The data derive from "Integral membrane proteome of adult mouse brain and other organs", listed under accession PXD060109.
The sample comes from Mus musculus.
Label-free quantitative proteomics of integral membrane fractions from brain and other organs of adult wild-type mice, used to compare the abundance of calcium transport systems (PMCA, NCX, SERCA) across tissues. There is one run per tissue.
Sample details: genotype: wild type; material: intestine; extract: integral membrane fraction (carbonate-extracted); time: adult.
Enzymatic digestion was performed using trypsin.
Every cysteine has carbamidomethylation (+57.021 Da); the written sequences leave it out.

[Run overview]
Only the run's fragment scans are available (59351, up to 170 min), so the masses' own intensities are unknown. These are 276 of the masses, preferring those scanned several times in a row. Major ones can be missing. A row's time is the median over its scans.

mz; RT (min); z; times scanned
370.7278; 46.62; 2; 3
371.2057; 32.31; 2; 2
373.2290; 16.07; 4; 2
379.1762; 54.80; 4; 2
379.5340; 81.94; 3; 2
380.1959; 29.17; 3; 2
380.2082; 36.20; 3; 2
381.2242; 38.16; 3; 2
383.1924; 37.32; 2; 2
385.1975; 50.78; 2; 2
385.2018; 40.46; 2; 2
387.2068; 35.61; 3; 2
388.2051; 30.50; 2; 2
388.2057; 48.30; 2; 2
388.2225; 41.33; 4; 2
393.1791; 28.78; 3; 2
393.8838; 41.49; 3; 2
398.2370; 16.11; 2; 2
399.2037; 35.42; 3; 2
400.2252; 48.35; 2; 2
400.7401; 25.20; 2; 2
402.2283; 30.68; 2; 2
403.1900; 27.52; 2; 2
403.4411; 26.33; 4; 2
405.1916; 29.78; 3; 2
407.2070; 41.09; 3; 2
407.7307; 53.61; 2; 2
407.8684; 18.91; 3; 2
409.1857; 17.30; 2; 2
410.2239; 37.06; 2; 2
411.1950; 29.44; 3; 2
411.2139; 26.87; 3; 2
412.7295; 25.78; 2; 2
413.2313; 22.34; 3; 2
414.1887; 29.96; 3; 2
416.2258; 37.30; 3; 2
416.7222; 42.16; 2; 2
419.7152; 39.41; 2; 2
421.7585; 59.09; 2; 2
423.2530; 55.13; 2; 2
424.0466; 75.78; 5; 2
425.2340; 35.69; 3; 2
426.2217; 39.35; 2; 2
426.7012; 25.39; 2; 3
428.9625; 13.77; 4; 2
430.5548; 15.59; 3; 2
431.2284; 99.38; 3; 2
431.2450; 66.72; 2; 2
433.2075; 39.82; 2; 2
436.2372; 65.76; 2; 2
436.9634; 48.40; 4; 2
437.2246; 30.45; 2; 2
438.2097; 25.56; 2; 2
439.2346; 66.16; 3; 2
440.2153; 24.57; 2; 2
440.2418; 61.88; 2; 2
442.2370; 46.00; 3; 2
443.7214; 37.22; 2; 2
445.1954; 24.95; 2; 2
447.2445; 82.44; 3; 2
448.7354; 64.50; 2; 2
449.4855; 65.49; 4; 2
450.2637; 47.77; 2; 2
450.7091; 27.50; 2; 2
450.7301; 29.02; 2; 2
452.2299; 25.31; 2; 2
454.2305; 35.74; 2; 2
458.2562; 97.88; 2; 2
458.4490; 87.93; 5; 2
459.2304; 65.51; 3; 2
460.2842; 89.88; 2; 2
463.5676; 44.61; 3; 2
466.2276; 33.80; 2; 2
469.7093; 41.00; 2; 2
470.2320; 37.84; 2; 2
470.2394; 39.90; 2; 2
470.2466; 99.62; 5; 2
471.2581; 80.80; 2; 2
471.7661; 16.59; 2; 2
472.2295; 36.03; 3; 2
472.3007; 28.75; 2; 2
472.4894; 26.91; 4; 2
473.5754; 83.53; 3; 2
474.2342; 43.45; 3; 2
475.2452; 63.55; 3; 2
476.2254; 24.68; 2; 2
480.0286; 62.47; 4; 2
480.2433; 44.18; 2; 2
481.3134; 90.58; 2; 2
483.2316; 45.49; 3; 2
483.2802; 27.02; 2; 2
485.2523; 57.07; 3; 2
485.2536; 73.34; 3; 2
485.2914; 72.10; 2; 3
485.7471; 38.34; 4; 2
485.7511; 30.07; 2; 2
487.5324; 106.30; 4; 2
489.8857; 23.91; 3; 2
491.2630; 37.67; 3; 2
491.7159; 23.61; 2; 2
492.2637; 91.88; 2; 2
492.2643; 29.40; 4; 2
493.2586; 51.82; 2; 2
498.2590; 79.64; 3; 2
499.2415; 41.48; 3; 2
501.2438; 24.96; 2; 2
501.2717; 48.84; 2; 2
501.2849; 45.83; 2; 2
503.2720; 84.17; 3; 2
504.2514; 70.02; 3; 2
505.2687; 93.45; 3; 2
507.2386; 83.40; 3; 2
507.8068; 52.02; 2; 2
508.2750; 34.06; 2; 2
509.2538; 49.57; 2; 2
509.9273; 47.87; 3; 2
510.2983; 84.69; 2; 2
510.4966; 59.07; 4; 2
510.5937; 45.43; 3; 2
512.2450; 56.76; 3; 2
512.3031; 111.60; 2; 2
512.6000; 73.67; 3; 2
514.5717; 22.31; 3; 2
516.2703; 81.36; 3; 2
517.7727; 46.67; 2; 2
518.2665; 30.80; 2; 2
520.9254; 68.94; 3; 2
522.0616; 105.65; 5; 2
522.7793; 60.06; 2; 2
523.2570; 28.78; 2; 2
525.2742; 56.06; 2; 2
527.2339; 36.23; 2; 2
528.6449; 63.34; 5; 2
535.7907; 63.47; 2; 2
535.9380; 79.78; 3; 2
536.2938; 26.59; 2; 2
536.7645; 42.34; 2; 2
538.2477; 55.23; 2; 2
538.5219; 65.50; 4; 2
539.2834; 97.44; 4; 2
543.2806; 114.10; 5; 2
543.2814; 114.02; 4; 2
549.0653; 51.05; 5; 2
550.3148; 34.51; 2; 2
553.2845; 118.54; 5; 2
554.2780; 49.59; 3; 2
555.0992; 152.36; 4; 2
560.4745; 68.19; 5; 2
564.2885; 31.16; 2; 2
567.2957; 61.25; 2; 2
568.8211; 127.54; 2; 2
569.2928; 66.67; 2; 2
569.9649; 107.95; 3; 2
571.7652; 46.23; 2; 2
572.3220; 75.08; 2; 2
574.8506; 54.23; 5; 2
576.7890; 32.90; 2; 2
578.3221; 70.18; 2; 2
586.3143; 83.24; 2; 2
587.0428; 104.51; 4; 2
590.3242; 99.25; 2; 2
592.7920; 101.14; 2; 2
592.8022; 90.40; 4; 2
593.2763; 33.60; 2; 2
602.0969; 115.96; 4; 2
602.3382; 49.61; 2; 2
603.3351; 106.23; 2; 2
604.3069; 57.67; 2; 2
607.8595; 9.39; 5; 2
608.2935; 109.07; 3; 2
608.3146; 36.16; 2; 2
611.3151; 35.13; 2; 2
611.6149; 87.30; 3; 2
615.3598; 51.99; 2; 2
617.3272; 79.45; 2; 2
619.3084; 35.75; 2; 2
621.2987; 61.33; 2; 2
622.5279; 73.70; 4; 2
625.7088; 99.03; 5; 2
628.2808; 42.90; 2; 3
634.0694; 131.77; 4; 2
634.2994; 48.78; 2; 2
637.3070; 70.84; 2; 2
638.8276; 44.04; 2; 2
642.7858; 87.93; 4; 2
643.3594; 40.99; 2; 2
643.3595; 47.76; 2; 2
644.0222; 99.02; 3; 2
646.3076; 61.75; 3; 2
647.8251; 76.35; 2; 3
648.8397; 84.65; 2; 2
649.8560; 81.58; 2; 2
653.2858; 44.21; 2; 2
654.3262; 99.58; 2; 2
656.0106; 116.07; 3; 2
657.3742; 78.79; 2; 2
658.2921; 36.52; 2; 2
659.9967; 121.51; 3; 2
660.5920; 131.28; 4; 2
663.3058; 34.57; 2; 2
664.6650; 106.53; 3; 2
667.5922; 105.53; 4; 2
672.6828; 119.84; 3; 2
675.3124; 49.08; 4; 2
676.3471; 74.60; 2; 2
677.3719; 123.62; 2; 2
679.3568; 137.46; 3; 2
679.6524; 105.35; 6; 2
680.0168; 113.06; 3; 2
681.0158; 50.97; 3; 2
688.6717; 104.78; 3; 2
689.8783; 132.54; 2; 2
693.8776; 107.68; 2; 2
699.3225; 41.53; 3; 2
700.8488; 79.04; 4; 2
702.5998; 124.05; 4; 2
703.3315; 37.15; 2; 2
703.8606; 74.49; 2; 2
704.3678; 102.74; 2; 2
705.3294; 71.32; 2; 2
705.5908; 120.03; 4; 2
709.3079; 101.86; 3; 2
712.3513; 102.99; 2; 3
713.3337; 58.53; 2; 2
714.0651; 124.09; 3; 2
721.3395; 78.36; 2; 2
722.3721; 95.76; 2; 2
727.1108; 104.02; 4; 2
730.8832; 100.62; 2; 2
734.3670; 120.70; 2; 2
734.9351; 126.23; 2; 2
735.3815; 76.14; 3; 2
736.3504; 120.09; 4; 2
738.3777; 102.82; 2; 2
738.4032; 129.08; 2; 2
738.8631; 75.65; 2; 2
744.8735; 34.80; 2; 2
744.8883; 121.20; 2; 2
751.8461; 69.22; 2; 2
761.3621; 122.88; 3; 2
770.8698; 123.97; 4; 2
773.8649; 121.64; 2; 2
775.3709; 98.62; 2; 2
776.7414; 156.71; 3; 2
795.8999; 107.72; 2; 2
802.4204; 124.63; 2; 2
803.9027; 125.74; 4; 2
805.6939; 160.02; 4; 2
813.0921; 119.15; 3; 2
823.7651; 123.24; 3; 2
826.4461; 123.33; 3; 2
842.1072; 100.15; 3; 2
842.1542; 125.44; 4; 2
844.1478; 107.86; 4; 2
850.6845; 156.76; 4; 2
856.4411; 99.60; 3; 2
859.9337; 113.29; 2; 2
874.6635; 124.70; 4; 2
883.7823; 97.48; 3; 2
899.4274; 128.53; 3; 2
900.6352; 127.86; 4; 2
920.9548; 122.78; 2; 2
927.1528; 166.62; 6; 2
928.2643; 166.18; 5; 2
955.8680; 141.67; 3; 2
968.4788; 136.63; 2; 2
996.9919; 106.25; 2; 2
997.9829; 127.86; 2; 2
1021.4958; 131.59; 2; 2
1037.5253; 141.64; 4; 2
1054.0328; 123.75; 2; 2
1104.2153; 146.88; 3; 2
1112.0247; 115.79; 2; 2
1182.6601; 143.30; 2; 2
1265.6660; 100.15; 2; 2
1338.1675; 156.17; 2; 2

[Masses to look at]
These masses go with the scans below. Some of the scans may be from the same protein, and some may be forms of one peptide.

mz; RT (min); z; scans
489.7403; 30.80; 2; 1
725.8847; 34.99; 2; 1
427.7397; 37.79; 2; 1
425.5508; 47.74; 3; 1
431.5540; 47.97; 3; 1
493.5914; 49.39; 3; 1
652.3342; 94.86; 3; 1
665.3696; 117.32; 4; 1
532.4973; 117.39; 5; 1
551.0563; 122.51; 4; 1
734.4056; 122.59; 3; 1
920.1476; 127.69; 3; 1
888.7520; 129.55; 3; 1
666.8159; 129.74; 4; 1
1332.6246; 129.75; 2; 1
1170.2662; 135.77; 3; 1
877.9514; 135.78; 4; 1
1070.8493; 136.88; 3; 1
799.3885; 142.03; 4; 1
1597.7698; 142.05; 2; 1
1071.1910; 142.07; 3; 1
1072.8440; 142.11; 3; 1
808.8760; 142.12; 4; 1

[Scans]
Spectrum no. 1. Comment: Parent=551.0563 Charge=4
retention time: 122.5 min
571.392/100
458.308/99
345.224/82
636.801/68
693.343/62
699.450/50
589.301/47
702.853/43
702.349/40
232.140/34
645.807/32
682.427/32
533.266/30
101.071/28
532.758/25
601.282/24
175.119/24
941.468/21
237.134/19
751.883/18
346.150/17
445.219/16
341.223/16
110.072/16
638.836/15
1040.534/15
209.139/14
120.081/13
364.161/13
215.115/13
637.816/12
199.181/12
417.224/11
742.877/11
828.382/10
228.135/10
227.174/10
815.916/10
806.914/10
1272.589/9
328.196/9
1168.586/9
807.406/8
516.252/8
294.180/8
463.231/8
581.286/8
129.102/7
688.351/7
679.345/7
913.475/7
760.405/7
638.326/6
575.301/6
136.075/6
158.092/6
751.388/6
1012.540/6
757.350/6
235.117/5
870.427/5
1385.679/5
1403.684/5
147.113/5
Best hit: EPHVATSPRDEALVQLLLGR
How sure: secure
Other contenders: none
Source protein: Aminopeptidase NAALADL1 (Naaladl1, Q7M758)
Matched peaks: Q immonium (101.071), H immonium (110.072), y1-17 (158.092), y1 (175.119), int LL-28 (199.181), int HV-28 (209.139), y2-17 (215.115), int LL (227.174), int VQ (228.135), y2 (232.140), int PH (235.117), int HV (237.134), y3-17 (328.196), y3 (345.224), b3-18 (346.150), b3 (364.161), b4-18 (445.219), y4 (458.308), b4 (463.231), b5-18 (516.252), y5 (571.392), b11-18^2+ (601.282), b12-18^2+ (636.801), b12^2+ (645.807), y6-17 (682.427), b13-18^2+ (693.343), y6 (699.450), b13^2+ (702.349), b13^2+ 13C (702.853), b14-18^2+ (742.877), b14^2+ (751.883), b15-18^2+ (806.914), b15-17^2+ (807.406), b15^2+ (815.916), b12-18 (1272.589), b13-18 (1385.679), b13 (1403.684)

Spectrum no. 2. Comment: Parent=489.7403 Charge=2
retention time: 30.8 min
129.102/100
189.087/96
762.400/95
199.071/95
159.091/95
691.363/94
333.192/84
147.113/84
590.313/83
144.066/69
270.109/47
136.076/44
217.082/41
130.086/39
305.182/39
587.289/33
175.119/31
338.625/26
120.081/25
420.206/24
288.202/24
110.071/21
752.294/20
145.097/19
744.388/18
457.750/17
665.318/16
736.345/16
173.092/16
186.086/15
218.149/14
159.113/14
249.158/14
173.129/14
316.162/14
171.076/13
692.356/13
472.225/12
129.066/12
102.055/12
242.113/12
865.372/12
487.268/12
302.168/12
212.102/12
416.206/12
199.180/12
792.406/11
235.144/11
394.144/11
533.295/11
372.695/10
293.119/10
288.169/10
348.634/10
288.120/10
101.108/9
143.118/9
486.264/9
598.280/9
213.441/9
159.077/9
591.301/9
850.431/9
Best hit: DTATGLDSAK
How sure: secure
Other contenders: none
Source protein: Aminopeptidase NAALADL1 (Naaladl1, Q7M758)
Matched peaks: K immonium (101.108), y1-18 (129.102), y1-17 (130.086), int TA-28 (145.097), y1 (147.113), int TG (159.077), int TA (173.092), a2 (189.087), b2-18 (199.071), b2 (217.082), y2 (218.149), b3-18 (270.109), b3 (288.120), y3 (305.182), y8-18^2+ (372.695), y4 (420.206), y5 (533.295), y6 (590.313), y7 (691.363), y8-18 (744.388), y8 (762.400)

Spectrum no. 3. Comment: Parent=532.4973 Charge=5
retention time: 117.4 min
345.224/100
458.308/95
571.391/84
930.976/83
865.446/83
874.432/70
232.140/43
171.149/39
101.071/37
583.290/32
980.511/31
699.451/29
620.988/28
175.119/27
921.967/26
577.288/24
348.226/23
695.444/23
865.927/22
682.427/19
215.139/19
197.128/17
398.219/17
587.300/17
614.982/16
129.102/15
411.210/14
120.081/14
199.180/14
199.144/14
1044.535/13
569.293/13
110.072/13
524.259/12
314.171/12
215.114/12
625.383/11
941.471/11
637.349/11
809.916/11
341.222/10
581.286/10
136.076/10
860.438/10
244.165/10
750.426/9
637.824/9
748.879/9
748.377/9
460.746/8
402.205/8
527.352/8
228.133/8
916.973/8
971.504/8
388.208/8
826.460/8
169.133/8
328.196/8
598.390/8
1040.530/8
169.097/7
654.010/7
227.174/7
Compared with scan 1, this peptide measures about 457.25 Da heavier. Shared peaks include that scan's y1, y2, y3, y4, y5 and y6. Shifted by that mass, divided by the ion's charge: that scan's b12^2+ to 874.432 (b16^2+ here), b13^2+ to 930.976 (b17^2+ here), b14^2+ to 980.511 (b18^2+ here), b15^2+ to 1044.535 (b19^2+ here).
Best hit: ELSKEPHVATSPRDEALVQLLLGR
How sure: probable
Other contenders: none
Source protein: Aminopeptidase NAALADL1 (Naaladl1, Q7M758)
Matched peaks: Q immonium (101.071), H immonium (110.072), y1 (175.119), int LL-28 (199.180), y2-17 (215.114), a2 (215.139), int LL (227.174), int VQ (228.133), y2 (232.140), int EAL (314.171), y3-17 (328.196), y3 (345.224), b7-18^2+ (402.205), b7^2+ (411.210), y4 (458.308), b8^2+ (460.746), b5-18 (569.293), y5 (571.391), b16^3+ (583.290), b5 (587.300), b17^3+ (620.988), b18^3+ (654.010), y6-17 (682.427), y6 (699.451), b16-17^2+ (865.927), b16^2+ (874.432), b17-18^2+ (921.967), b17^2+ (930.976), b18-18^2+ (971.504), b18^2+ (980.511), b19^2+ (1044.535)

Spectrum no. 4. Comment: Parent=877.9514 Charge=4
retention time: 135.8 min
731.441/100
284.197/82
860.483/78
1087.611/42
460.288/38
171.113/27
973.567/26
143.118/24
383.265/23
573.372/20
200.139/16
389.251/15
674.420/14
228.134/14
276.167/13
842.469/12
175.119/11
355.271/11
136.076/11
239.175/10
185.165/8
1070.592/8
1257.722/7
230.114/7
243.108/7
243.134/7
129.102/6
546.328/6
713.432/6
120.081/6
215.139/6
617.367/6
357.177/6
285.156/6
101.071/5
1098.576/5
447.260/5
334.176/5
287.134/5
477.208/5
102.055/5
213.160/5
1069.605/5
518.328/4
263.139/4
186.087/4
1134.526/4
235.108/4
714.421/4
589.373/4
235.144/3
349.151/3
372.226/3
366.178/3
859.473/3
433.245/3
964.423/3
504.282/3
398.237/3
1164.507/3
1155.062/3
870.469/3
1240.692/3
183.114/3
Best hit: GLLVYANQGSEEDFKELETQGINLEGTIALTR
How sure: secure
Other contenders: none
Source protein: Aminopeptidase NAALADL1 (Naaladl1, Q7M758)
Matched peaks: Q immonium (101.071), E immonium (102.055), F immonium (120.081), Y immonium (136.076), a2 (143.118), b2 (171.113), y1 (175.119), int LV-28 (185.165), int AN (186.087), int IN-28 (200.139), int LV (213.160), int TI (215.139), int IN (228.134), int TQ (230.114), int YA (235.108), int VY-28 (235.144), int NQ (243.108), int EL (243.134), int VY (263.139), y2 (276.167), b3 (284.197), int GIN (285.156), int TQG (287.134), int VYA (334.176), int YAN (349.151), a4 (355.271), int NLE (357.177), y3-17 (372.226), b4 (383.265), y3 (389.251), int GINL (398.237), int LVYA (447.260), y4 (460.288), int YANQ (477.208), b5 (546.328), y5 (573.372), a6 (589.373), b6 (617.367), y6 (674.420), y7-18 (713.432), y7-17 (714.421), y7 (731.441), y8-18 (842.469), b8 (859.473), y8 (860.483), y9 (973.567), y10-18 (1069.605), y10-17 (1070.592), y10 (1087.611), y12-17 (1240.692), y12 (1257.722)

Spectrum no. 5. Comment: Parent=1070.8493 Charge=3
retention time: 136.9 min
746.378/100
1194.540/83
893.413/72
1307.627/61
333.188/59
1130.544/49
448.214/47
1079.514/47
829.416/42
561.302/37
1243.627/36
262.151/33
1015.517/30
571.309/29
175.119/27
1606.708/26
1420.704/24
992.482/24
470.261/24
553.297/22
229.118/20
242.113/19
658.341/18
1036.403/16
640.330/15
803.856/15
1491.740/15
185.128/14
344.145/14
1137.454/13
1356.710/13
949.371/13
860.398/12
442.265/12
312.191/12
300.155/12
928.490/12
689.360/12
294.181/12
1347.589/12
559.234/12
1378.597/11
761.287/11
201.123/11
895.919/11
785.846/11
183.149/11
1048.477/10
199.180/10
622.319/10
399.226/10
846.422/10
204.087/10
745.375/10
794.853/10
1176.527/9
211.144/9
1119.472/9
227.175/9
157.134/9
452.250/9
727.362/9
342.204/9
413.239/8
Best hit: ATSPLTSSTSDSQDLDLAILDSVM[Oxidation]GQLDASR
How sure: secure
Other contenders: none
Source protein: Aminopeptidase NAALADL1 (Naaladl1, Q7M758)
Matched peaks: int LA-28 (157.134), y1 (175.119), int PL-28 (183.149), int LA (185.128), int IL-28 (199.180), int DL-28 (201.123), int PL (211.144), int IL (227.175), int DL (229.118), b3-18 (242.113), y2 (262.151), int PLT-18 (294.181), int DLA (300.155), int PLT (312.191), y3 (333.188), int LDL (342.204), int DLD (344.145), int TSPL (399.226), int LDLA (413.239), a5 (442.265), y4 (448.214), b5-18 (452.250), b5 (470.261), b6-18 (553.297), y5 (561.302), b6 (571.309), b7-18 (640.330), b7 (658.341), y6 (689.360), b8-18 (727.362), b8 (745.375), y7 (746.378), y8-64 (829.416), b9 (846.422), y8 (893.413), y9-64 (928.490), y9 (992.482), y10-64 (1015.517), b11 (1048.477), y10 (1079.514), y21-18^2+ (1130.544), y11-18 (1176.527), y11 (1194.540), y12-64 (1243.627), y12 (1307.627), y13-64 (1356.710), b14 (1378.597), y13 (1420.704), y14 (1491.740), b16 (1606.708)

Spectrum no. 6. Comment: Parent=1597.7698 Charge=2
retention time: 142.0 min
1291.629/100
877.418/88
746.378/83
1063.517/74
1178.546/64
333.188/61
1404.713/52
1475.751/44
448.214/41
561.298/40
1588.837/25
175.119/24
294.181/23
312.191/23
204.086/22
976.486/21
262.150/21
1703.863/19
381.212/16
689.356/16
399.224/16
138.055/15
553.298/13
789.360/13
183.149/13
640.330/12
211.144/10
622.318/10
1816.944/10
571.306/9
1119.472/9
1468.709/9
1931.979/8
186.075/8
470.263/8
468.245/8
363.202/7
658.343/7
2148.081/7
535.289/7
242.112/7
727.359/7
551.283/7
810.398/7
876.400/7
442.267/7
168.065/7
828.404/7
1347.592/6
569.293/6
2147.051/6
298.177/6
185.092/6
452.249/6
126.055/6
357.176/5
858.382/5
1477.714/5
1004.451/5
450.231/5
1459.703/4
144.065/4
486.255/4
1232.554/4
Compared with scan 5, the neutral mass is about 16.00 Da lighter. The peaks in common include scan 5's b7, y1, y2, y3, y4, y5, y6 and y7. Moved by the same mass: that scan's y8 to 877.418, y9 to 976.486, y10 to 1063.517, y11 to 1178.546, y12 to 1291.629.
Best hit: ATSPLTSSTSDSQDLDLAILDSVMGQLDASR
How sure: secure
Other contenders: none
Source protein: Aminopeptidase NAALADL1 (Naaladl1, Q7M758)
Matched peaks: y1 (175.119), int PL-28 (183.149), int SP (185.092), int PL (211.144), b3-18 (242.112), y2 (262.150), int PLT-18 (294.181), int SPL (298.177), int PLT (312.191), y3 (333.188), b4 (357.176), int TSPL (399.224), a5 (442.267), y4 (448.214), b5-18 (452.249), b5 (470.263), int PLTSS (486.255), b6-18 (553.298), y5 (561.298), b6 (571.306), b7-18 (640.330), b7 (658.343), y6 (689.356), b8-18 (727.359), y7 (746.378), b9-18 (828.404), y8 (877.418), y9 (976.486), y10 (1063.517), y11 (1178.546), y12 (1291.629), y13 (1404.713), y28-17^2+ (1459.703), y14 (1475.751), y15 (1588.837), y16 (1703.863), y17 (1816.944), y18 (1931.979), y20 (2147.051)

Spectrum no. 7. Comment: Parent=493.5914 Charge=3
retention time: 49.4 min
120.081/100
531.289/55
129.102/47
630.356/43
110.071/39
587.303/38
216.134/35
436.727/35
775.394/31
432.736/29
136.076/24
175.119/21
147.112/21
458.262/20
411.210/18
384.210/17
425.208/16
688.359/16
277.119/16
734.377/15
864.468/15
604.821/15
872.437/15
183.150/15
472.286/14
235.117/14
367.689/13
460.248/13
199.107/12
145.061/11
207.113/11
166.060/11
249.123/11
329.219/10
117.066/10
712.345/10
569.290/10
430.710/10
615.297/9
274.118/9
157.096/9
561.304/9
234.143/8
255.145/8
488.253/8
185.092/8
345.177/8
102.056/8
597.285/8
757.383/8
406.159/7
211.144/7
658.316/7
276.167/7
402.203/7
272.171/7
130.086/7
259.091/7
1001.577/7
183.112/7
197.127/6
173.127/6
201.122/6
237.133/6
Best hit: [Formyl]-ELSKEPHVATSPR
How sure: favoured
Other contenders: none
Source protein: Aminopeptidase NAALADL1 (Naaladl1, Q7M758), if the peptide is right
Matched peaks: E immonium (102.056), H immonium (110.071), y1 (175.119), b4-17^2+ (235.117), y2-17 (255.145), y2 (272.171), int LSK (329.219), int SKE (345.177), y7^2+ (384.210), b7^2+ (425.208), y8^2+ (432.736), int LSKE (458.262), y4 (460.248), y9-18^2+ (488.253), y5 (531.289), y10^2+ (561.304), a5 (587.303), b5-18 (597.285), y11^2+ (604.821), b5 (615.297), y6 (630.356), b6 (712.345), y8 (864.468)

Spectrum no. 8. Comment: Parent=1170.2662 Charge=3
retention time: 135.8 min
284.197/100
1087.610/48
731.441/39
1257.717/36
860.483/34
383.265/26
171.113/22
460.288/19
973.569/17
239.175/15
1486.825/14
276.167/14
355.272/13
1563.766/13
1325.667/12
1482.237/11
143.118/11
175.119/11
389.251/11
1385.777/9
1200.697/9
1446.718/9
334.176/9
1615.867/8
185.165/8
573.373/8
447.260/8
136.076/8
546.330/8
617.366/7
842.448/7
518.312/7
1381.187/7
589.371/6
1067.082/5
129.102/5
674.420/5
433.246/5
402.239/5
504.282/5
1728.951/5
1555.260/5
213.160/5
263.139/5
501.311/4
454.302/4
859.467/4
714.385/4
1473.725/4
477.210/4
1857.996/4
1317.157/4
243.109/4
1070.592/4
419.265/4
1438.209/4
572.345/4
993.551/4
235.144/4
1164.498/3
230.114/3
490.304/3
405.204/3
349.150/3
The same neutral mass as scan 4, at another charge and at about the same time. Recurring here: that scan's y4, y5, y6, y7, y8, y9, y10 and y12.
Best hit: GLLVYANQGSEEDFKELETQGINLEGTIALTR
How sure: secure
Other contenders: none
Source protein: Aminopeptidase NAALADL1 (Naaladl1, Q7M758)
Matched peaks: Y immonium (136.076), a2 (143.118), b2 (171.113), y1 (175.119), int LV-28 (185.165), int LV (213.160), int TQ (230.114), int VY-28 (235.144), int NQ (243.109), int VY (263.139), y2 (276.167), b3 (284.197), int VYA (334.176), int YAN (349.150), a4 (355.272), b4 (383.265), y3 (389.251), int LVYA (447.260), y4 (460.288), int YANQ (477.210), b5 (546.330), y5 (573.373), a6 (589.371), b6 (617.366), y6 (674.420), b7-17 (714.385), y7 (731.441), b8-17 (842.448), b8 (859.467), y8 (860.483), y9 (973.569), y18^2+ (993.551), y19^2+ (1067.082), y10-17 (1070.592), y10 (1087.610), y11 (1200.697), y12 (1257.717), y24-17^2+ (1317.157), y24^2+ (1325.667), y13 (1385.777), y26-17^2+ (1438.209), y26^2+ (1446.718), y27-17^2+ (1473.725), y27^2+ (1482.237), y14 (1486.825), y28-17^2+ (1555.260), y28^2+ (1563.766), y15 (1615.867), y16 (1728.951), y17 (1857.996)

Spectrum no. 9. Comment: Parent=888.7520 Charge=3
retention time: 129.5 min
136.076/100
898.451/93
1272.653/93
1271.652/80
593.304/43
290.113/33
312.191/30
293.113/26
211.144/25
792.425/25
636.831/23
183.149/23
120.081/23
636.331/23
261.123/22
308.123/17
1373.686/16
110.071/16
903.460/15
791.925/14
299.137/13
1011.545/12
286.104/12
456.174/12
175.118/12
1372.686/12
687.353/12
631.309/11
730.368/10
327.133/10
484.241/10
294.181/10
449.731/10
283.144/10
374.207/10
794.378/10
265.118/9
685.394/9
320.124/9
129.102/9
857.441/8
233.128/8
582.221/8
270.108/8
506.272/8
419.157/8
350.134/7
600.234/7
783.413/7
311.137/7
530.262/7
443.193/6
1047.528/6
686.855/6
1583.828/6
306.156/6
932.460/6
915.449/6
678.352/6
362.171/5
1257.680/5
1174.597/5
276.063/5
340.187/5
Best hit: GSYYEYFGDPLTPYLPAHPSSFR
How sure: secure
Other contenders: none
Source protein: Aminopeptidase NAALADL1 (Naaladl1, Q7M758)
Matched peaks: H immonium (110.071), F immonium (120.081), Y immonium (136.076), y1 (175.118), int PL-28 (183.149), int PL (211.144), int PY-28 (233.128), int PY (261.123), int YE-28 (265.118), int GDP (270.108), int YF-28 (283.144), b3-18 (290.113), int YE (293.113), int PLT-18 (294.181), int YY-28 (299.137), int PAH (306.156), b3 (308.123), int YF (311.137), int PLT (312.191), int FGD (320.124), int YY (327.133), int TPY (362.171), int PYL (374.207), y8^2+ (449.731), int YYE (456.174), y9^2+ (506.272), b5-18 (582.221), y5 (593.304), b5 (600.234), y11^2+ (636.331), y11^2+ 13C (636.831), y12-17^2+ (678.352), int PLTPYL (685.394), y12^2+ (686.855), y6 (730.368), y14-17^2+ (783.413), y14^2+ (791.925), y14^2+ 13C (792.425), y8 (898.451), y9 (1011.545), y10 (1174.597), y11 (1271.652), y11 13C (1272.653), y12 (1372.686), y12 13C (1373.686)

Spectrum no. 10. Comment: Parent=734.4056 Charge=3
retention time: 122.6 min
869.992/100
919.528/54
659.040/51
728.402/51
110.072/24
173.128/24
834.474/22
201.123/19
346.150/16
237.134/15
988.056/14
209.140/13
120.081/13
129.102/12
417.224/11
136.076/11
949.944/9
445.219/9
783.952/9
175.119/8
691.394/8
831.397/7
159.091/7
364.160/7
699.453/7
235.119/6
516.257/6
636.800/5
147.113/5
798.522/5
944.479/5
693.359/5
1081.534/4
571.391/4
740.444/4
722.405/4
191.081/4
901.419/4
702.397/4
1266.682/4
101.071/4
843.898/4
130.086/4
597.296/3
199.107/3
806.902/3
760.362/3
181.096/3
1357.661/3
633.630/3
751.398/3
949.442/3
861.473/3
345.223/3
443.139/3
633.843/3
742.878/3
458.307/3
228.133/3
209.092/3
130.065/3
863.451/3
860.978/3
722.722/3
Same neutral mass as scan 1, in a different charge state and at about the same time. The peaks in common include that scan's b3, y1, y3, y4, y5 and y6.
Best hit: EPHVATSPRDEALVQLLLGR
How sure: secure
Other contenders: none
Source protein: Aminopeptidase NAALADL1 (Naaladl1, Q7M758)
Matched peaks: Q immonium (101.071), H immonium (110.072), y1 (175.119), a2 (199.107), b2-18 (209.092), int HV-28 (209.140), int VQ (228.133), int PH (235.119), int HV (237.134), y3 (345.223), b3-18 (346.150), b3 (364.160), b4-18 (445.219), y4 (458.307), b5-18 (516.257), y5 (571.391), b12-18^2+ (636.800), y18^3+ (659.040), y19^3+ (691.394), y6 (699.453), parent-18^3+ (728.402), b14-18^2+ (742.878), y14^2+ (783.952), y7 (798.522), b15-18^2+ (806.902), y15^2+ (834.474), y16-18^2+ (860.978), y16-17^2+ (861.473), b16-18^2+ (863.451), y16^2+ (869.992), y17^2+ (919.528), y18^2+ (988.056)

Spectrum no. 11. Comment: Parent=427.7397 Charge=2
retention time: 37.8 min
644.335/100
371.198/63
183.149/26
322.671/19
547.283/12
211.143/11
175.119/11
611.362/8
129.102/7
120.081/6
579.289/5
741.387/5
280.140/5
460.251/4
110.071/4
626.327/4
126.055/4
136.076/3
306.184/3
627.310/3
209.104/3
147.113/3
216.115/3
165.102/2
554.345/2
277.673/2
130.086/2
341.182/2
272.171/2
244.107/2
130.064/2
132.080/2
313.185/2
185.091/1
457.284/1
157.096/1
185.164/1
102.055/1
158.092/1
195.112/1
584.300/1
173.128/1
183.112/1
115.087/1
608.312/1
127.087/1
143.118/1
Best hit: LPPSGVER
How sure: secure
Other contenders: none
Source protein: Aminopeptidase NAALADL1 (Naaladl1, Q7M758)
Matched peaks: E immonium (102.055), int GV-28 (129.102), int GV (157.096), y1-17 (158.092), y1 (175.119), a2 (183.149), int PS (185.091), int PP (195.112), b2 (211.143), y6^2+ (322.671), int PSGV (341.182), y7^2+ (371.198), y4 (460.251), y5 (547.283), y6-18 (626.327), y6-17 (627.310), y6 (644.335), y7 (741.387)

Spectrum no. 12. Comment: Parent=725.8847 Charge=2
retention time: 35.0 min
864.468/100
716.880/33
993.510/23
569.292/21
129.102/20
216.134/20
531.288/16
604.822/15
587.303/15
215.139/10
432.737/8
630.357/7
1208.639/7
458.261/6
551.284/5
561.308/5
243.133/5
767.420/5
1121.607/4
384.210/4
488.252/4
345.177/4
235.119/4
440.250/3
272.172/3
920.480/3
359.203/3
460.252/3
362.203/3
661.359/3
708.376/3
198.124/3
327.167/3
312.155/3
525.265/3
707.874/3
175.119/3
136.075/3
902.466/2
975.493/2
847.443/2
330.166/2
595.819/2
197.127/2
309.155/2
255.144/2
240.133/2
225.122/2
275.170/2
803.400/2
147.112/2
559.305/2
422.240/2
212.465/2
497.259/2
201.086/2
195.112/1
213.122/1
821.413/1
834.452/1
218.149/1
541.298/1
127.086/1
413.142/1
Best hit: ELSKEPHVATSPR
How sure: secure
Other contenders: none
Source protein: Aminopeptidase NAALADL1 (Naaladl1, Q7M758)
Matched peaks: y1 (175.119), int SK-18 (198.124), a2 (215.139), int SK (216.134), b2-18 (225.122), int PH (235.119), b2 (243.133), y2-17 (255.144), y2 (272.172), b3-18 (312.155), int SKE-18 (327.167), b3 (330.166), int SKE (345.177), y3 (359.203), y7^2+ (384.210), y8^2+ (432.737), b4-18 (440.250), b4 (458.261), y4 (460.252), y9-18^2+ (488.252), y9^2+ (497.259), y5 (531.288), a5 (559.305), y10^2+ (561.308), b5-18 (569.292), b5 (587.303), y11-18^2+ (595.819), y11^2+ (604.822), y6 (630.357), y12^2+ (661.359), parent-18^2+ (716.880), y7 (767.420), b7-18 (803.400), b7 (821.413), y8-17 (847.443), y8 (864.468), b8-18 (902.466), b8 (920.480), y9-18 (975.493), y9 (993.510), y10 (1121.607), y11 (1208.639)

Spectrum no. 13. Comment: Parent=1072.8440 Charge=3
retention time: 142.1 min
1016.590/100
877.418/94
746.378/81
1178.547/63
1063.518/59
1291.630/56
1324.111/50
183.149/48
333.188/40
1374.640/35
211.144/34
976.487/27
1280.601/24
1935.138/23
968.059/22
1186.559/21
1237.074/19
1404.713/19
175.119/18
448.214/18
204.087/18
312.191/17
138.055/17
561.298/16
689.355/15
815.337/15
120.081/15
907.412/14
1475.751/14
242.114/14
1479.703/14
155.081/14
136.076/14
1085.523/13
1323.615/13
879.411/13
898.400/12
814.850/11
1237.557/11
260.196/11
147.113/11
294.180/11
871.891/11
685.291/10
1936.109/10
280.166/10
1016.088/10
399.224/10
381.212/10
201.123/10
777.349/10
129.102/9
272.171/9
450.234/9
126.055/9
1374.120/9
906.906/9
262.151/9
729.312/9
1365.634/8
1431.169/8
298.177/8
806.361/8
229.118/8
Compared with scan 6, this peptide measures about 21.99 Da heavier. Recurring here: scan 6's y7, y8, y9, y10, y11, y12, y13 and y14.
Best hit: ATSPLTSSTSDSQDLDLAILDSVMGQLDASR, carrying a sodium ion in place of a proton (+21.982 Da) at an undetermined site
How sure: probable
Other contenders: none
Source protein: Aminopeptidase NAALADL1 (Naaladl1, Q7M758)
Matched peaks: b2-18 (155.081), y1 (175.119), int PL-28 (183.149), int LD-28 (201.123), int PL (211.144), int LD (229.118), b3-18 (242.114), y2 (262.151), int SPL-18 (280.166), int PLT-18 (294.180), int SPL (298.177), int PLT (312.191), y3 (333.188), int TSPL (399.224), y4 (448.214), y5 (561.298), y6 (689.355), y7 (746.378), y8 (877.418), y9 (976.487), y10 (1063.518), y11 (1178.547), y12 (1291.630), y25^2+ (1323.615), y13 (1404.713), y14 (1475.751)

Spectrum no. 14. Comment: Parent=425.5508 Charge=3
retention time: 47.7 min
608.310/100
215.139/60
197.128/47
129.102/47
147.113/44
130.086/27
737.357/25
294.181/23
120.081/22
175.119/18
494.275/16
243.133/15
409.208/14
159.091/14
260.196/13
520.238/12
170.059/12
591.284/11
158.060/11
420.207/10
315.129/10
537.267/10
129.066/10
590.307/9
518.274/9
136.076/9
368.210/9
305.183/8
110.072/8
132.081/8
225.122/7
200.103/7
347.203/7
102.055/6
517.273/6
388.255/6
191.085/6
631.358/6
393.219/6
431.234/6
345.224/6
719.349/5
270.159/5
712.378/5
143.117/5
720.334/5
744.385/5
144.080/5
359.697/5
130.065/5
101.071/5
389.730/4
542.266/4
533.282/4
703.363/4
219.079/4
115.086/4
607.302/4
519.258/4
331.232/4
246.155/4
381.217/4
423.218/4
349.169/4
Against scan 2, this peptide measures about 296.16 Da heavier. The peaks in common include that scan's y1, y3, y4, y5 and y6.
Best hit: WKDTAT[Dehydrated]GLDSAK
How sure: uncertain
Other contenders: WKD[Dehydrated]TATGLDSAK - outside chance; WKDT[Dehydrated]ATGLDSAK - outside chance
Source protein: Aminopeptidase NAALADL1 (Naaladl1, Q7M758)
Matched peaks for the first candidate: y1-18 (129.102), y1-17 (130.086), y1 (147.113), W immonium (159.091), y3 (305.183), y4 (420.207), y9^2+ (423.218), b10-18^2+ (520.238), y5 (533.282), y6 (590.307), y8 (744.385)

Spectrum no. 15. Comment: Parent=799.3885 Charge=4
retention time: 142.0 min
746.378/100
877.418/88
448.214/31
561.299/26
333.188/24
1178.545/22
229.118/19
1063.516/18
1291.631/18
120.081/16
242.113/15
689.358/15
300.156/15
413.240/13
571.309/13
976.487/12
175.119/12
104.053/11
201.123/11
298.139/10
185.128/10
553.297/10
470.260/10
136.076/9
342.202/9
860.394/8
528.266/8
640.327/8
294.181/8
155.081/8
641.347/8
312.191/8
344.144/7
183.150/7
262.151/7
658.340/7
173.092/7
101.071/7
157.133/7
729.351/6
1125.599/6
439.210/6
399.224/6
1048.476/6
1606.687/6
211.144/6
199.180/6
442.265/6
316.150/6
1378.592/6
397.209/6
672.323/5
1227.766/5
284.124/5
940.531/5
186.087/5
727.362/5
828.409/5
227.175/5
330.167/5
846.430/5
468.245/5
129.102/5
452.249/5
The same neutral mass as scan 6, in a different charge state and at about the same time. Shared peaks include that scan's y5, y6, y7, y8, y9, y10, y11 and y12.
Best hit: ATSPLTSSTSDSQDLDLAILDSVMGQLDASR
How sure: secure
Other contenders: none
Source protein: Aminopeptidase NAALADL1 (Naaladl1, Q7M758)
Matched peaks: Q immonium (101.071), M immonium (104.053), b2-18 (155.081), int LA-28 (157.133), b2 (173.092), y1 (175.119), int PL-28 (183.150), int LA (185.128), int GQ (186.087), int IL-28 (199.180), int DL-28 (201.123), int PL (211.144), int IL (227.175), int DL (229.118), b3-18 (242.113), y2 (262.151), int PLT-18 (294.181), int LDS-18 (298.139), int DLA (300.156), int PLT (312.191), int LDS (316.150), y3 (333.188), int LDL (342.202), int DLD (344.144), int TSPL (399.224), int LDLA (413.240), y8^2+ (439.210), a5 (442.265), y4 (448.214), b5-18 (452.249), b5 (470.260), b6-18 (553.297), y5 (561.299), b6 (571.309), b7-18 (640.327), b7 (658.340), y6 (689.358), b8-18 (727.362), y7-17 (729.351), y7 (746.378), b9-18 (828.409), y8-17 (860.394), y8 (877.418), y9 (976.487), b11 (1048.476), y10 (1063.516), y11 (1178.545), y12 (1291.631), b14 (1378.592)

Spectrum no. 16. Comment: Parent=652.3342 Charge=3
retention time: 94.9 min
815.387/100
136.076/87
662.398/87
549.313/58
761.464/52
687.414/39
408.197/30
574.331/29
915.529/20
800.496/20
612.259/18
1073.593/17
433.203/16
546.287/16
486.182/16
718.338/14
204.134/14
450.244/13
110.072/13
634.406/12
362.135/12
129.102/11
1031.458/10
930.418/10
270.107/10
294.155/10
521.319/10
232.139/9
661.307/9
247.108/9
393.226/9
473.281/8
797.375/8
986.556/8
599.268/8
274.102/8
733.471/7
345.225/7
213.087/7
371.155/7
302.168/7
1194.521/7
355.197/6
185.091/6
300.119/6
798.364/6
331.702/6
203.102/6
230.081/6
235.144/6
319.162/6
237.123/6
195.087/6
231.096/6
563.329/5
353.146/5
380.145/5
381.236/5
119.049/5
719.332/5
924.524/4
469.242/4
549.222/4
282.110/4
Best hit: HGVVGVLVYTDPGDINDGK
How sure: secure
Other contenders: none
Source protein: Aminopeptidase NAALADL1 (Naaladl1, Q7M758)
Matched peaks: H immonium (110.072), y1-18 (129.102), Y immonium (136.076), int DP-28 (185.091), b2 (195.087), y2 (204.134), int DP (213.087), int DPG (270.107), b3 (294.155), y3 (319.162), b7^2+ (331.702), int YTD-18 (362.135), int TDPG (371.155), int YTD (380.145), b8^2+ (381.236), b4 (393.226), y8^2+ (408.197), y4 (433.203), b5 (450.244), a6 (521.319), y5 (546.287), b6 (549.313), int PGDIND (612.259), a7 (634.406), y6 (661.307), b7 (662.398), y7 (718.338), a8 (733.471), b8 (761.464), y8-18 (797.375), y8-17 (798.364), y8 (815.387), b9 (924.524), y9 (930.418), y10 (1031.458), y11 (1194.521)
Likely co-fragmented peptide: ETSADILTQIGR, charge 2, m/z 652.35; its peaks: b2 (231.096), y2 (232.139), y3 (345.225), y4 (473.281), y5 (574.331), y6 (687.414), y7 (800.496), y8 (915.529), y9 (986.556), y10 (1073.593)

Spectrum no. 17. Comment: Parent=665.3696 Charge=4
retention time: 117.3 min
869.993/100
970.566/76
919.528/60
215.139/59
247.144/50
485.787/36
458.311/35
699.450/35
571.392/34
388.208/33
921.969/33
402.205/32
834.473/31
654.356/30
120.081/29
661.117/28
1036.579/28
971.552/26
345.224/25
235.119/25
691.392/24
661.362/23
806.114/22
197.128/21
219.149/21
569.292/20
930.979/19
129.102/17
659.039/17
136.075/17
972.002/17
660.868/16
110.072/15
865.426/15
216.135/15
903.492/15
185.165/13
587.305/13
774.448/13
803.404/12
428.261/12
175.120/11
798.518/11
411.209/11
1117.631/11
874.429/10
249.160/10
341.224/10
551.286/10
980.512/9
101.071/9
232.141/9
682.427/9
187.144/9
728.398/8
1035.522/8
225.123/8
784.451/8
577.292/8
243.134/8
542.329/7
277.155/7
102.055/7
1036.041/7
Same neutral mass as scan 3, in a different charge state and at about the same time. The peaks in common include that scan's b17^2+, b18^2+, y1, y2, y3, y4, y5 and y6.
Best hit: ELSKEPHVATSPRDEALVQLLLGR
How sure: secure
Other contenders: none
Source protein: Aminopeptidase NAALADL1 (Naaladl1, Q7M758)
Matched peaks: Q immonium (101.071), a1 (102.055), H immonium (110.072), y1 (175.120), a2 (215.139), int SK (216.135), b2-18 (225.123), y2 (232.141), int PH (235.119), b2 (243.134), y3 (345.224), b7-18^2+ (402.205), b7^2+ (411.209), y4 (458.311), b5-18 (569.292), y5 (571.392), b5 (587.305), y18^3+ (659.039), parent-18^4+ (660.868), parent-17^4+ (661.117), y6-17 (682.427), y19^3+ (691.392), y6 (699.450), y7 (798.518), b7-18 (803.404), y22^3+ (806.114), y15^2+ (834.473), b16-18^2+ (865.426), y16^2+ (869.993), b16^2+ (874.429), y17^2+ (919.528), b17-18^2+ (921.969), b17^2+ (930.979), b18-17^2+ (972.002), b18^2+ (980.512), b19-18^2+ (1035.522), y19^2+ (1036.579)

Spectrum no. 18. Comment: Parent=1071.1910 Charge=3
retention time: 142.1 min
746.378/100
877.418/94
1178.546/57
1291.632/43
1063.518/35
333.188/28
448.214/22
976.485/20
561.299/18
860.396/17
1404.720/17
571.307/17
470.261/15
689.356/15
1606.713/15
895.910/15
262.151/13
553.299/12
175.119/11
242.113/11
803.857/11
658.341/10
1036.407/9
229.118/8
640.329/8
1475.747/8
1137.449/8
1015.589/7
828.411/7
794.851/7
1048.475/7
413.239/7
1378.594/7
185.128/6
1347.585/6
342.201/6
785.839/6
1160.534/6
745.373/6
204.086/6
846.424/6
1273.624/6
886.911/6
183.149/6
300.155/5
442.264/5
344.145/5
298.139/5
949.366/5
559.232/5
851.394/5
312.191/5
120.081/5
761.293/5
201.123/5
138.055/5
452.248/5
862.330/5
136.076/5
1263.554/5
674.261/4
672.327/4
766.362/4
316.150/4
Best hit: ATSP[Oxidation]LTSSTSDSQDLDLAILDSVMGQLDASR with an M+1 precursor
How sure: probable
Other contenders: none
Source protein: Aminopeptidase NAALADL1 (Naaladl1, Q7M758)
Matched peaks: y1 (175.119), int LA (185.128), int DL-28 (201.123), int DL (229.118), b3-18 (242.113), y2 (262.151), int LDS-18 (298.139), int DLA (300.155), int LDS (316.150), y3 (333.188), int LDL (342.201), int DLD (344.145), int LDLA (413.239), y4 (448.214), y5 (561.299), y6-17 (672.327), y6 (689.356), y7 (746.378), y8-17 (860.396), y8 (877.418), y9 (976.485), y10 (1063.518), y11-18 (1160.534), y11 (1178.546), y12-18 (1273.624), y12 (1291.632), y13 (1404.720), y14 (1475.747)

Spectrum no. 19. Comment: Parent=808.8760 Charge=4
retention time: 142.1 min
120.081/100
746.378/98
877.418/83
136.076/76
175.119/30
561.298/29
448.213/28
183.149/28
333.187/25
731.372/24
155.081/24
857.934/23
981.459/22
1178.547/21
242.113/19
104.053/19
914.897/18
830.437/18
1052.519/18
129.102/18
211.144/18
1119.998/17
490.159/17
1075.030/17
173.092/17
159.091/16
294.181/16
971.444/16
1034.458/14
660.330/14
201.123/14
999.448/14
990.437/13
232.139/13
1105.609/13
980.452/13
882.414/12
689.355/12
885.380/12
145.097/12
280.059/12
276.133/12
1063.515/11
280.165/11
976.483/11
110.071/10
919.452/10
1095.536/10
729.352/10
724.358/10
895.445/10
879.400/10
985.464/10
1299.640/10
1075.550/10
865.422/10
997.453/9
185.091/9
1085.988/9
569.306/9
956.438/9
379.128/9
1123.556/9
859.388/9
Best hit: ATSPLTSSTSDSQDLDLAILDSVMGQLDASR plus a calcium ion in place of two protons (+37.947 Da), site not determined
How sure: uncertain
Other contenders: none
Source protein: Aminopeptidase NAALADL1 (Naaladl1, Q7M758), if the peptide is right
Matched peaks: M immonium (104.053), a2 (145.097), b2-18 (155.081), b2 (173.092), y1 (175.119), b3-18 (242.113), y3 (333.187), y4 (448.213), y5 (561.298), y6 (689.355), y7-17 (729.352), y7 (746.378), y8 (877.418), y9 (976.483), y18^2+ (985.464), y10 (1063.515), y11 (1178.547)

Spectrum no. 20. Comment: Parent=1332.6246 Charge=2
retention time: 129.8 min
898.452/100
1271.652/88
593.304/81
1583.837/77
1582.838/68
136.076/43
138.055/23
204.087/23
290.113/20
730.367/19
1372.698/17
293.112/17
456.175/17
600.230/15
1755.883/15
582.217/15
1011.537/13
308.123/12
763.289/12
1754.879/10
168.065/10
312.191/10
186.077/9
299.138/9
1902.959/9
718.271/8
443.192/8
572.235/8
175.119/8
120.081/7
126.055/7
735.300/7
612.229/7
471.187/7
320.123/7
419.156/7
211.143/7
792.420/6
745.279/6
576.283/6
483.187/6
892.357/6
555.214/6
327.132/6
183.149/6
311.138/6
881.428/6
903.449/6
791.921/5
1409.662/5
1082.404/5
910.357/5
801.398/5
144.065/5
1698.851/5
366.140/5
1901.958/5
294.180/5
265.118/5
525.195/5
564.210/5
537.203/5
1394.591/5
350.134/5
Same neutral mass as scan 9, at another charge and at about the same time. Shared peaks include scan 9's y1, y5, y6, y8, y9, y11, y12 and y14^2+.
Best hit: GSYYEYFGDPLTPYLPAHPSSFR
How sure: secure
Other contenders: none
Source protein: Aminopeptidase NAALADL1 (Naaladl1, Q7M758)
Matched peaks: F immonium (120.081), Y immonium (136.076), y1 (175.119), int PL-28 (183.149), int PL (211.143), int YE-28 (265.118), b3-18 (290.113), int YE (293.112), int PLT-18 (294.180), int YY-28 (299.138), b3 (308.123), int YF (311.138), int PLT (312.191), int FGD (320.123), int YY (327.132), a4 (443.192), int YYE (456.175), b4 (471.187), int YFGD (483.187), a5 (572.235), y5-17 (576.283), b5-18 (582.217), y5 (593.304), b5 (600.230), y6 (730.367), a6 (735.300), b6-18 (745.279), b6 (763.289), y14^2+ (791.921), y14^2+ 13C (792.420), y7 (801.398), y8-17 (881.428), b7-18 (892.357), y8 (898.452), b7 (910.357), y9 (1011.537), b9 (1082.404), y11 (1271.652), y12 (1372.698), y14 (1582.838), y14 13C (1583.837), y16 (1754.879), y16 13C (1755.883), y17 (1901.958), y17 13C (1902.959)

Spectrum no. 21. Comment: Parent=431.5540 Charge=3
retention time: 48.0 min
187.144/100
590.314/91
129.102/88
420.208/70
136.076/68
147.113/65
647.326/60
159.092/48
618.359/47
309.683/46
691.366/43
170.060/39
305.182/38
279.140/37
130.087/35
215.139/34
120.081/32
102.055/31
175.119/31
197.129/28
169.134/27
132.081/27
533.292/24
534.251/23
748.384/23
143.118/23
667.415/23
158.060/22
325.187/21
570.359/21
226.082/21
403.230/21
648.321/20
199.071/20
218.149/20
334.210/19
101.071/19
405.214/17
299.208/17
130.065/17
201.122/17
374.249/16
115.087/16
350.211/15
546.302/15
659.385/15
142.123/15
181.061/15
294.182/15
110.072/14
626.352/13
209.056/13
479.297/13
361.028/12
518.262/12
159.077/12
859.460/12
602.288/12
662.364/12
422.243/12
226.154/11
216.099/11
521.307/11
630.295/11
Against scan 2, this peptide measures about 314.17 Da heavier. Shared peaks include scan 2's y1, y2, y3, y4, y5, y6 and y7. Moved by the same mass: scan 2's b3 to 602.288 (b5 here).
Best hit: WKDTATGLDSAK
How sure: secure
Other contenders: none
Source protein: Aminopeptidase NAALADL1 (Naaladl1, Q7M758)
Matched peaks: y1-18 (129.102), y1-17 (130.087), y1 (147.113), W immonium (159.092), y2-17 (201.122), y2 (218.149), y3 (305.182), y4 (420.208), y5 (533.292), y6 (590.314), b5 (602.288), y7 (691.366)

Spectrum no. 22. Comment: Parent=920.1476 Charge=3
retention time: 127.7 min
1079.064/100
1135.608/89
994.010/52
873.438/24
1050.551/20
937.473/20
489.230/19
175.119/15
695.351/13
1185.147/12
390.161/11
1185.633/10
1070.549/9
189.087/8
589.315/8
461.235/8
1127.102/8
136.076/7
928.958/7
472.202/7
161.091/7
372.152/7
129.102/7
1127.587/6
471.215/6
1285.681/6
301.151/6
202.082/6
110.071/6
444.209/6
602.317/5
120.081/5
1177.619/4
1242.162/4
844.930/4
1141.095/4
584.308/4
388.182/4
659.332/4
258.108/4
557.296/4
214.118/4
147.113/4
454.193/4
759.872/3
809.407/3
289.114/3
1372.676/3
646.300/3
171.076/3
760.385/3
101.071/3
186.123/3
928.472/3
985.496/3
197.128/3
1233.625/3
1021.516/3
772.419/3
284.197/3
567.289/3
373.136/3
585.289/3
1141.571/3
Best hit: TSSNVLGIIQGAVEPDRYVIYGNHR
How sure: secure
Other contenders: none
Source protein: Aminopeptidase NAALADL1 (Naaladl1, Q7M758)
Matched peaks: Q immonium (101.071), H immonium (110.071), Y immonium (136.076), a2 (161.091), b2-18 (171.076), y1 (175.119), int NV-28 (186.123), b2 (189.087), int SN (202.082), int NV (214.118), b3-18 (258.108), int LGI (284.197), int SSN (289.114), int SNV (301.151), b4-18 (372.152), b4-17 (373.136), int SSNV (388.182), b4 (390.161), a5 (461.235), b5-18 (471.215), b5-17 (472.202), b5 (489.230), b6-18 (584.308), b6-17 (585.289), y9^2+ (589.315), b6 (602.317), y5 (646.300), b7 (659.332), y11^2+ (695.351), y12^2+ (759.872), b8 (772.419), y13^2+ (809.407), y14^2+ (844.930), y15^2+ (873.438), y16-18^2+ (928.472), y16-17^2+ (928.958), y16^2+ (937.473), y17-17^2+ (985.496), y17^2+ (994.010), y8 (1021.516), y18^2+ (1050.551), y19-17^2+ (1070.549), y19^2+ (1079.064), y20-17^2+ (1127.102), y20^2+ (1135.608), y9 (1177.619), y21^2+ (1185.147), y22^2+ (1242.162), y23^2+ (1285.681), y11-17 (1372.676)

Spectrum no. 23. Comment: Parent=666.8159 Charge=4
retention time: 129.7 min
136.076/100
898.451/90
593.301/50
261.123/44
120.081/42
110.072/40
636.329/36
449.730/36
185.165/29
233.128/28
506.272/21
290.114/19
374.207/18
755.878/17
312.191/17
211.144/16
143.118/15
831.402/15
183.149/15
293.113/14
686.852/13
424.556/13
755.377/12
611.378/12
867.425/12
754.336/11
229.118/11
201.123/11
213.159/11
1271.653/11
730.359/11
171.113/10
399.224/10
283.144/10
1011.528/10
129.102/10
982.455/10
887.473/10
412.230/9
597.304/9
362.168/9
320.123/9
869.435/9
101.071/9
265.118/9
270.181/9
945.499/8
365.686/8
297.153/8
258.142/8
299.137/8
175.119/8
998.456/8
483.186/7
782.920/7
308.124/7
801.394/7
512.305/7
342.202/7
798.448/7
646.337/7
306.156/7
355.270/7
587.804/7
Same neutral mass as scan 20, in a different charge state and at about the same time. The peaks in common include scan 20's b3, y1, y5, y6, y7, y8, y9 and y11.
Best hit: GSYYEYFGDPLTPYLPAHPSSFR
How sure: probable
Other contenders: none
Source protein: Aminopeptidase NAALADL1 (Naaladl1, Q7M758)
Matched peaks: H immonium (110.072), F immonium (120.081), Y immonium (136.076), y1 (175.119), int PL-28 (183.149), int PL (211.144), int PY-28 (233.128), int PY (261.123), int YE-28 (265.118), b3-18 (290.114), int YE (293.113), y5^2+ (297.153), int PAH (306.156), b3 (308.124), int PLT (312.191), int FGD (320.123), int TPY (362.168), y6^2+ (365.686), int PYL (374.207), y11^3+ (424.556), y8^2+ (449.730), int YFGD (483.186), y9^2+ (506.272), y10^2+ (587.804), y5 (593.301), y11^2+ (636.329), y12^2+ (686.852), y6 (730.359), y14-18^2+ (782.920), y7 (801.394), y16-17^2+ (869.435), y8 (898.451), y9 (1011.528), y11 (1271.653)
Likely co-fragmented peptide: LVGILDILDEENRLPQPSDQHFTSVVHQK, charge 5, m/z 666.35; its peaks: b2 (213.159), b3 (270.181), y3 (412.230), b6 (611.378), y7 (798.448)

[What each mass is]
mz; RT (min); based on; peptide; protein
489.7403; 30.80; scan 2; DTATGLDSAK; Naaladl1
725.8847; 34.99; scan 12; ELSKEPHVATSPR; Naaladl1
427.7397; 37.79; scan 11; LPPSGVER; Naaladl1
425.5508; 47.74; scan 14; WKDTAT[Dehydrated]GLDSAK (site uncertain); Naaladl1
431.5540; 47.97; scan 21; WKDTATGLDSAK; Naaladl1
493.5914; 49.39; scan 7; [Formyl]-ELSKEPHVATSPR (uncertain); Naaladl1, if the peptide is right
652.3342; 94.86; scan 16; HGVVGVLVYTDPGDINDGK; Naaladl1
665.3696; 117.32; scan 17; ELSKEPHVATSPRDEALVQLLLGR; Naaladl1
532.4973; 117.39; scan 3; ELSKEPHVATSPRDEALVQLLLGR; Naaladl1
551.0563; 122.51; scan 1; EPHVATSPRDEALVQLLLGR; Naaladl1
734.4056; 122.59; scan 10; EPHVATSPRDEALVQLLLGR; Naaladl1
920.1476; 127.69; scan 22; TSSNVLGIIQGAVEPDRYVIYGNHR; Naaladl1
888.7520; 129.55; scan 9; GSYYEYFGDPLTPYLPAHPSSFR; Naaladl1
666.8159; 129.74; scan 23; GSYYEYFGDPLTPYLPAHPSSFR; Naaladl1
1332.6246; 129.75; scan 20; GSYYEYFGDPLTPYLPAHPSSFR; Naaladl1
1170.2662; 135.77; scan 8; GLLVYANQGSEEDFKELETQGINLEGTIALTR; Naaladl1
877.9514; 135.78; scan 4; GLLVYANQGSEEDFKELETQGINLEGTIALTR; Naaladl1
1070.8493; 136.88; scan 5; ATSPLTSSTSDSQDLDLAILDSVM[Oxidation]GQLDASR; Naaladl1
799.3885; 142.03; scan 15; ATSPLTSSTSDSQDLDLAILDSVMGQLDASR; Naaladl1
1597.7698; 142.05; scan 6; ATSPLTSSTSDSQDLDLAILDSVMGQLDASR; Naaladl1
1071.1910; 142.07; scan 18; ATSP[Oxidation]LTSSTSDSQDLDLAILDSVMGQLDASR with an M+1 precursor; Naaladl1
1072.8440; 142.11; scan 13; ATSPLTSSTSDSQDLDLAILDSVMGQLDASR with a sodium ion in place of a proton (+21.982 Da); the site is not settled; Naaladl1
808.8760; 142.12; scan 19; ATSPLTSSTSDSQDLDLAILDSVMGQLDASR with a calcium ion in place of two protons (+37.947 Da); the site is not settled (only a guess); Naaladl1, if the peptide is right

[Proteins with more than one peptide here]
- Scans 1, 2, 3, 4, 5, 6, 8, 9, 10, 11, 12, 13, 14, 15, 16, 17, 18, 20, 21, 22 and 23: 11 peptides of Aminopeptidase NAALADL1 (Naaladl1, Q7M758). These scans cover residues 31-61, 68-103, 166-197, 213-231, 244-274 and 350-374 of its 745 residues. Scans 7 and 19 may belong here too.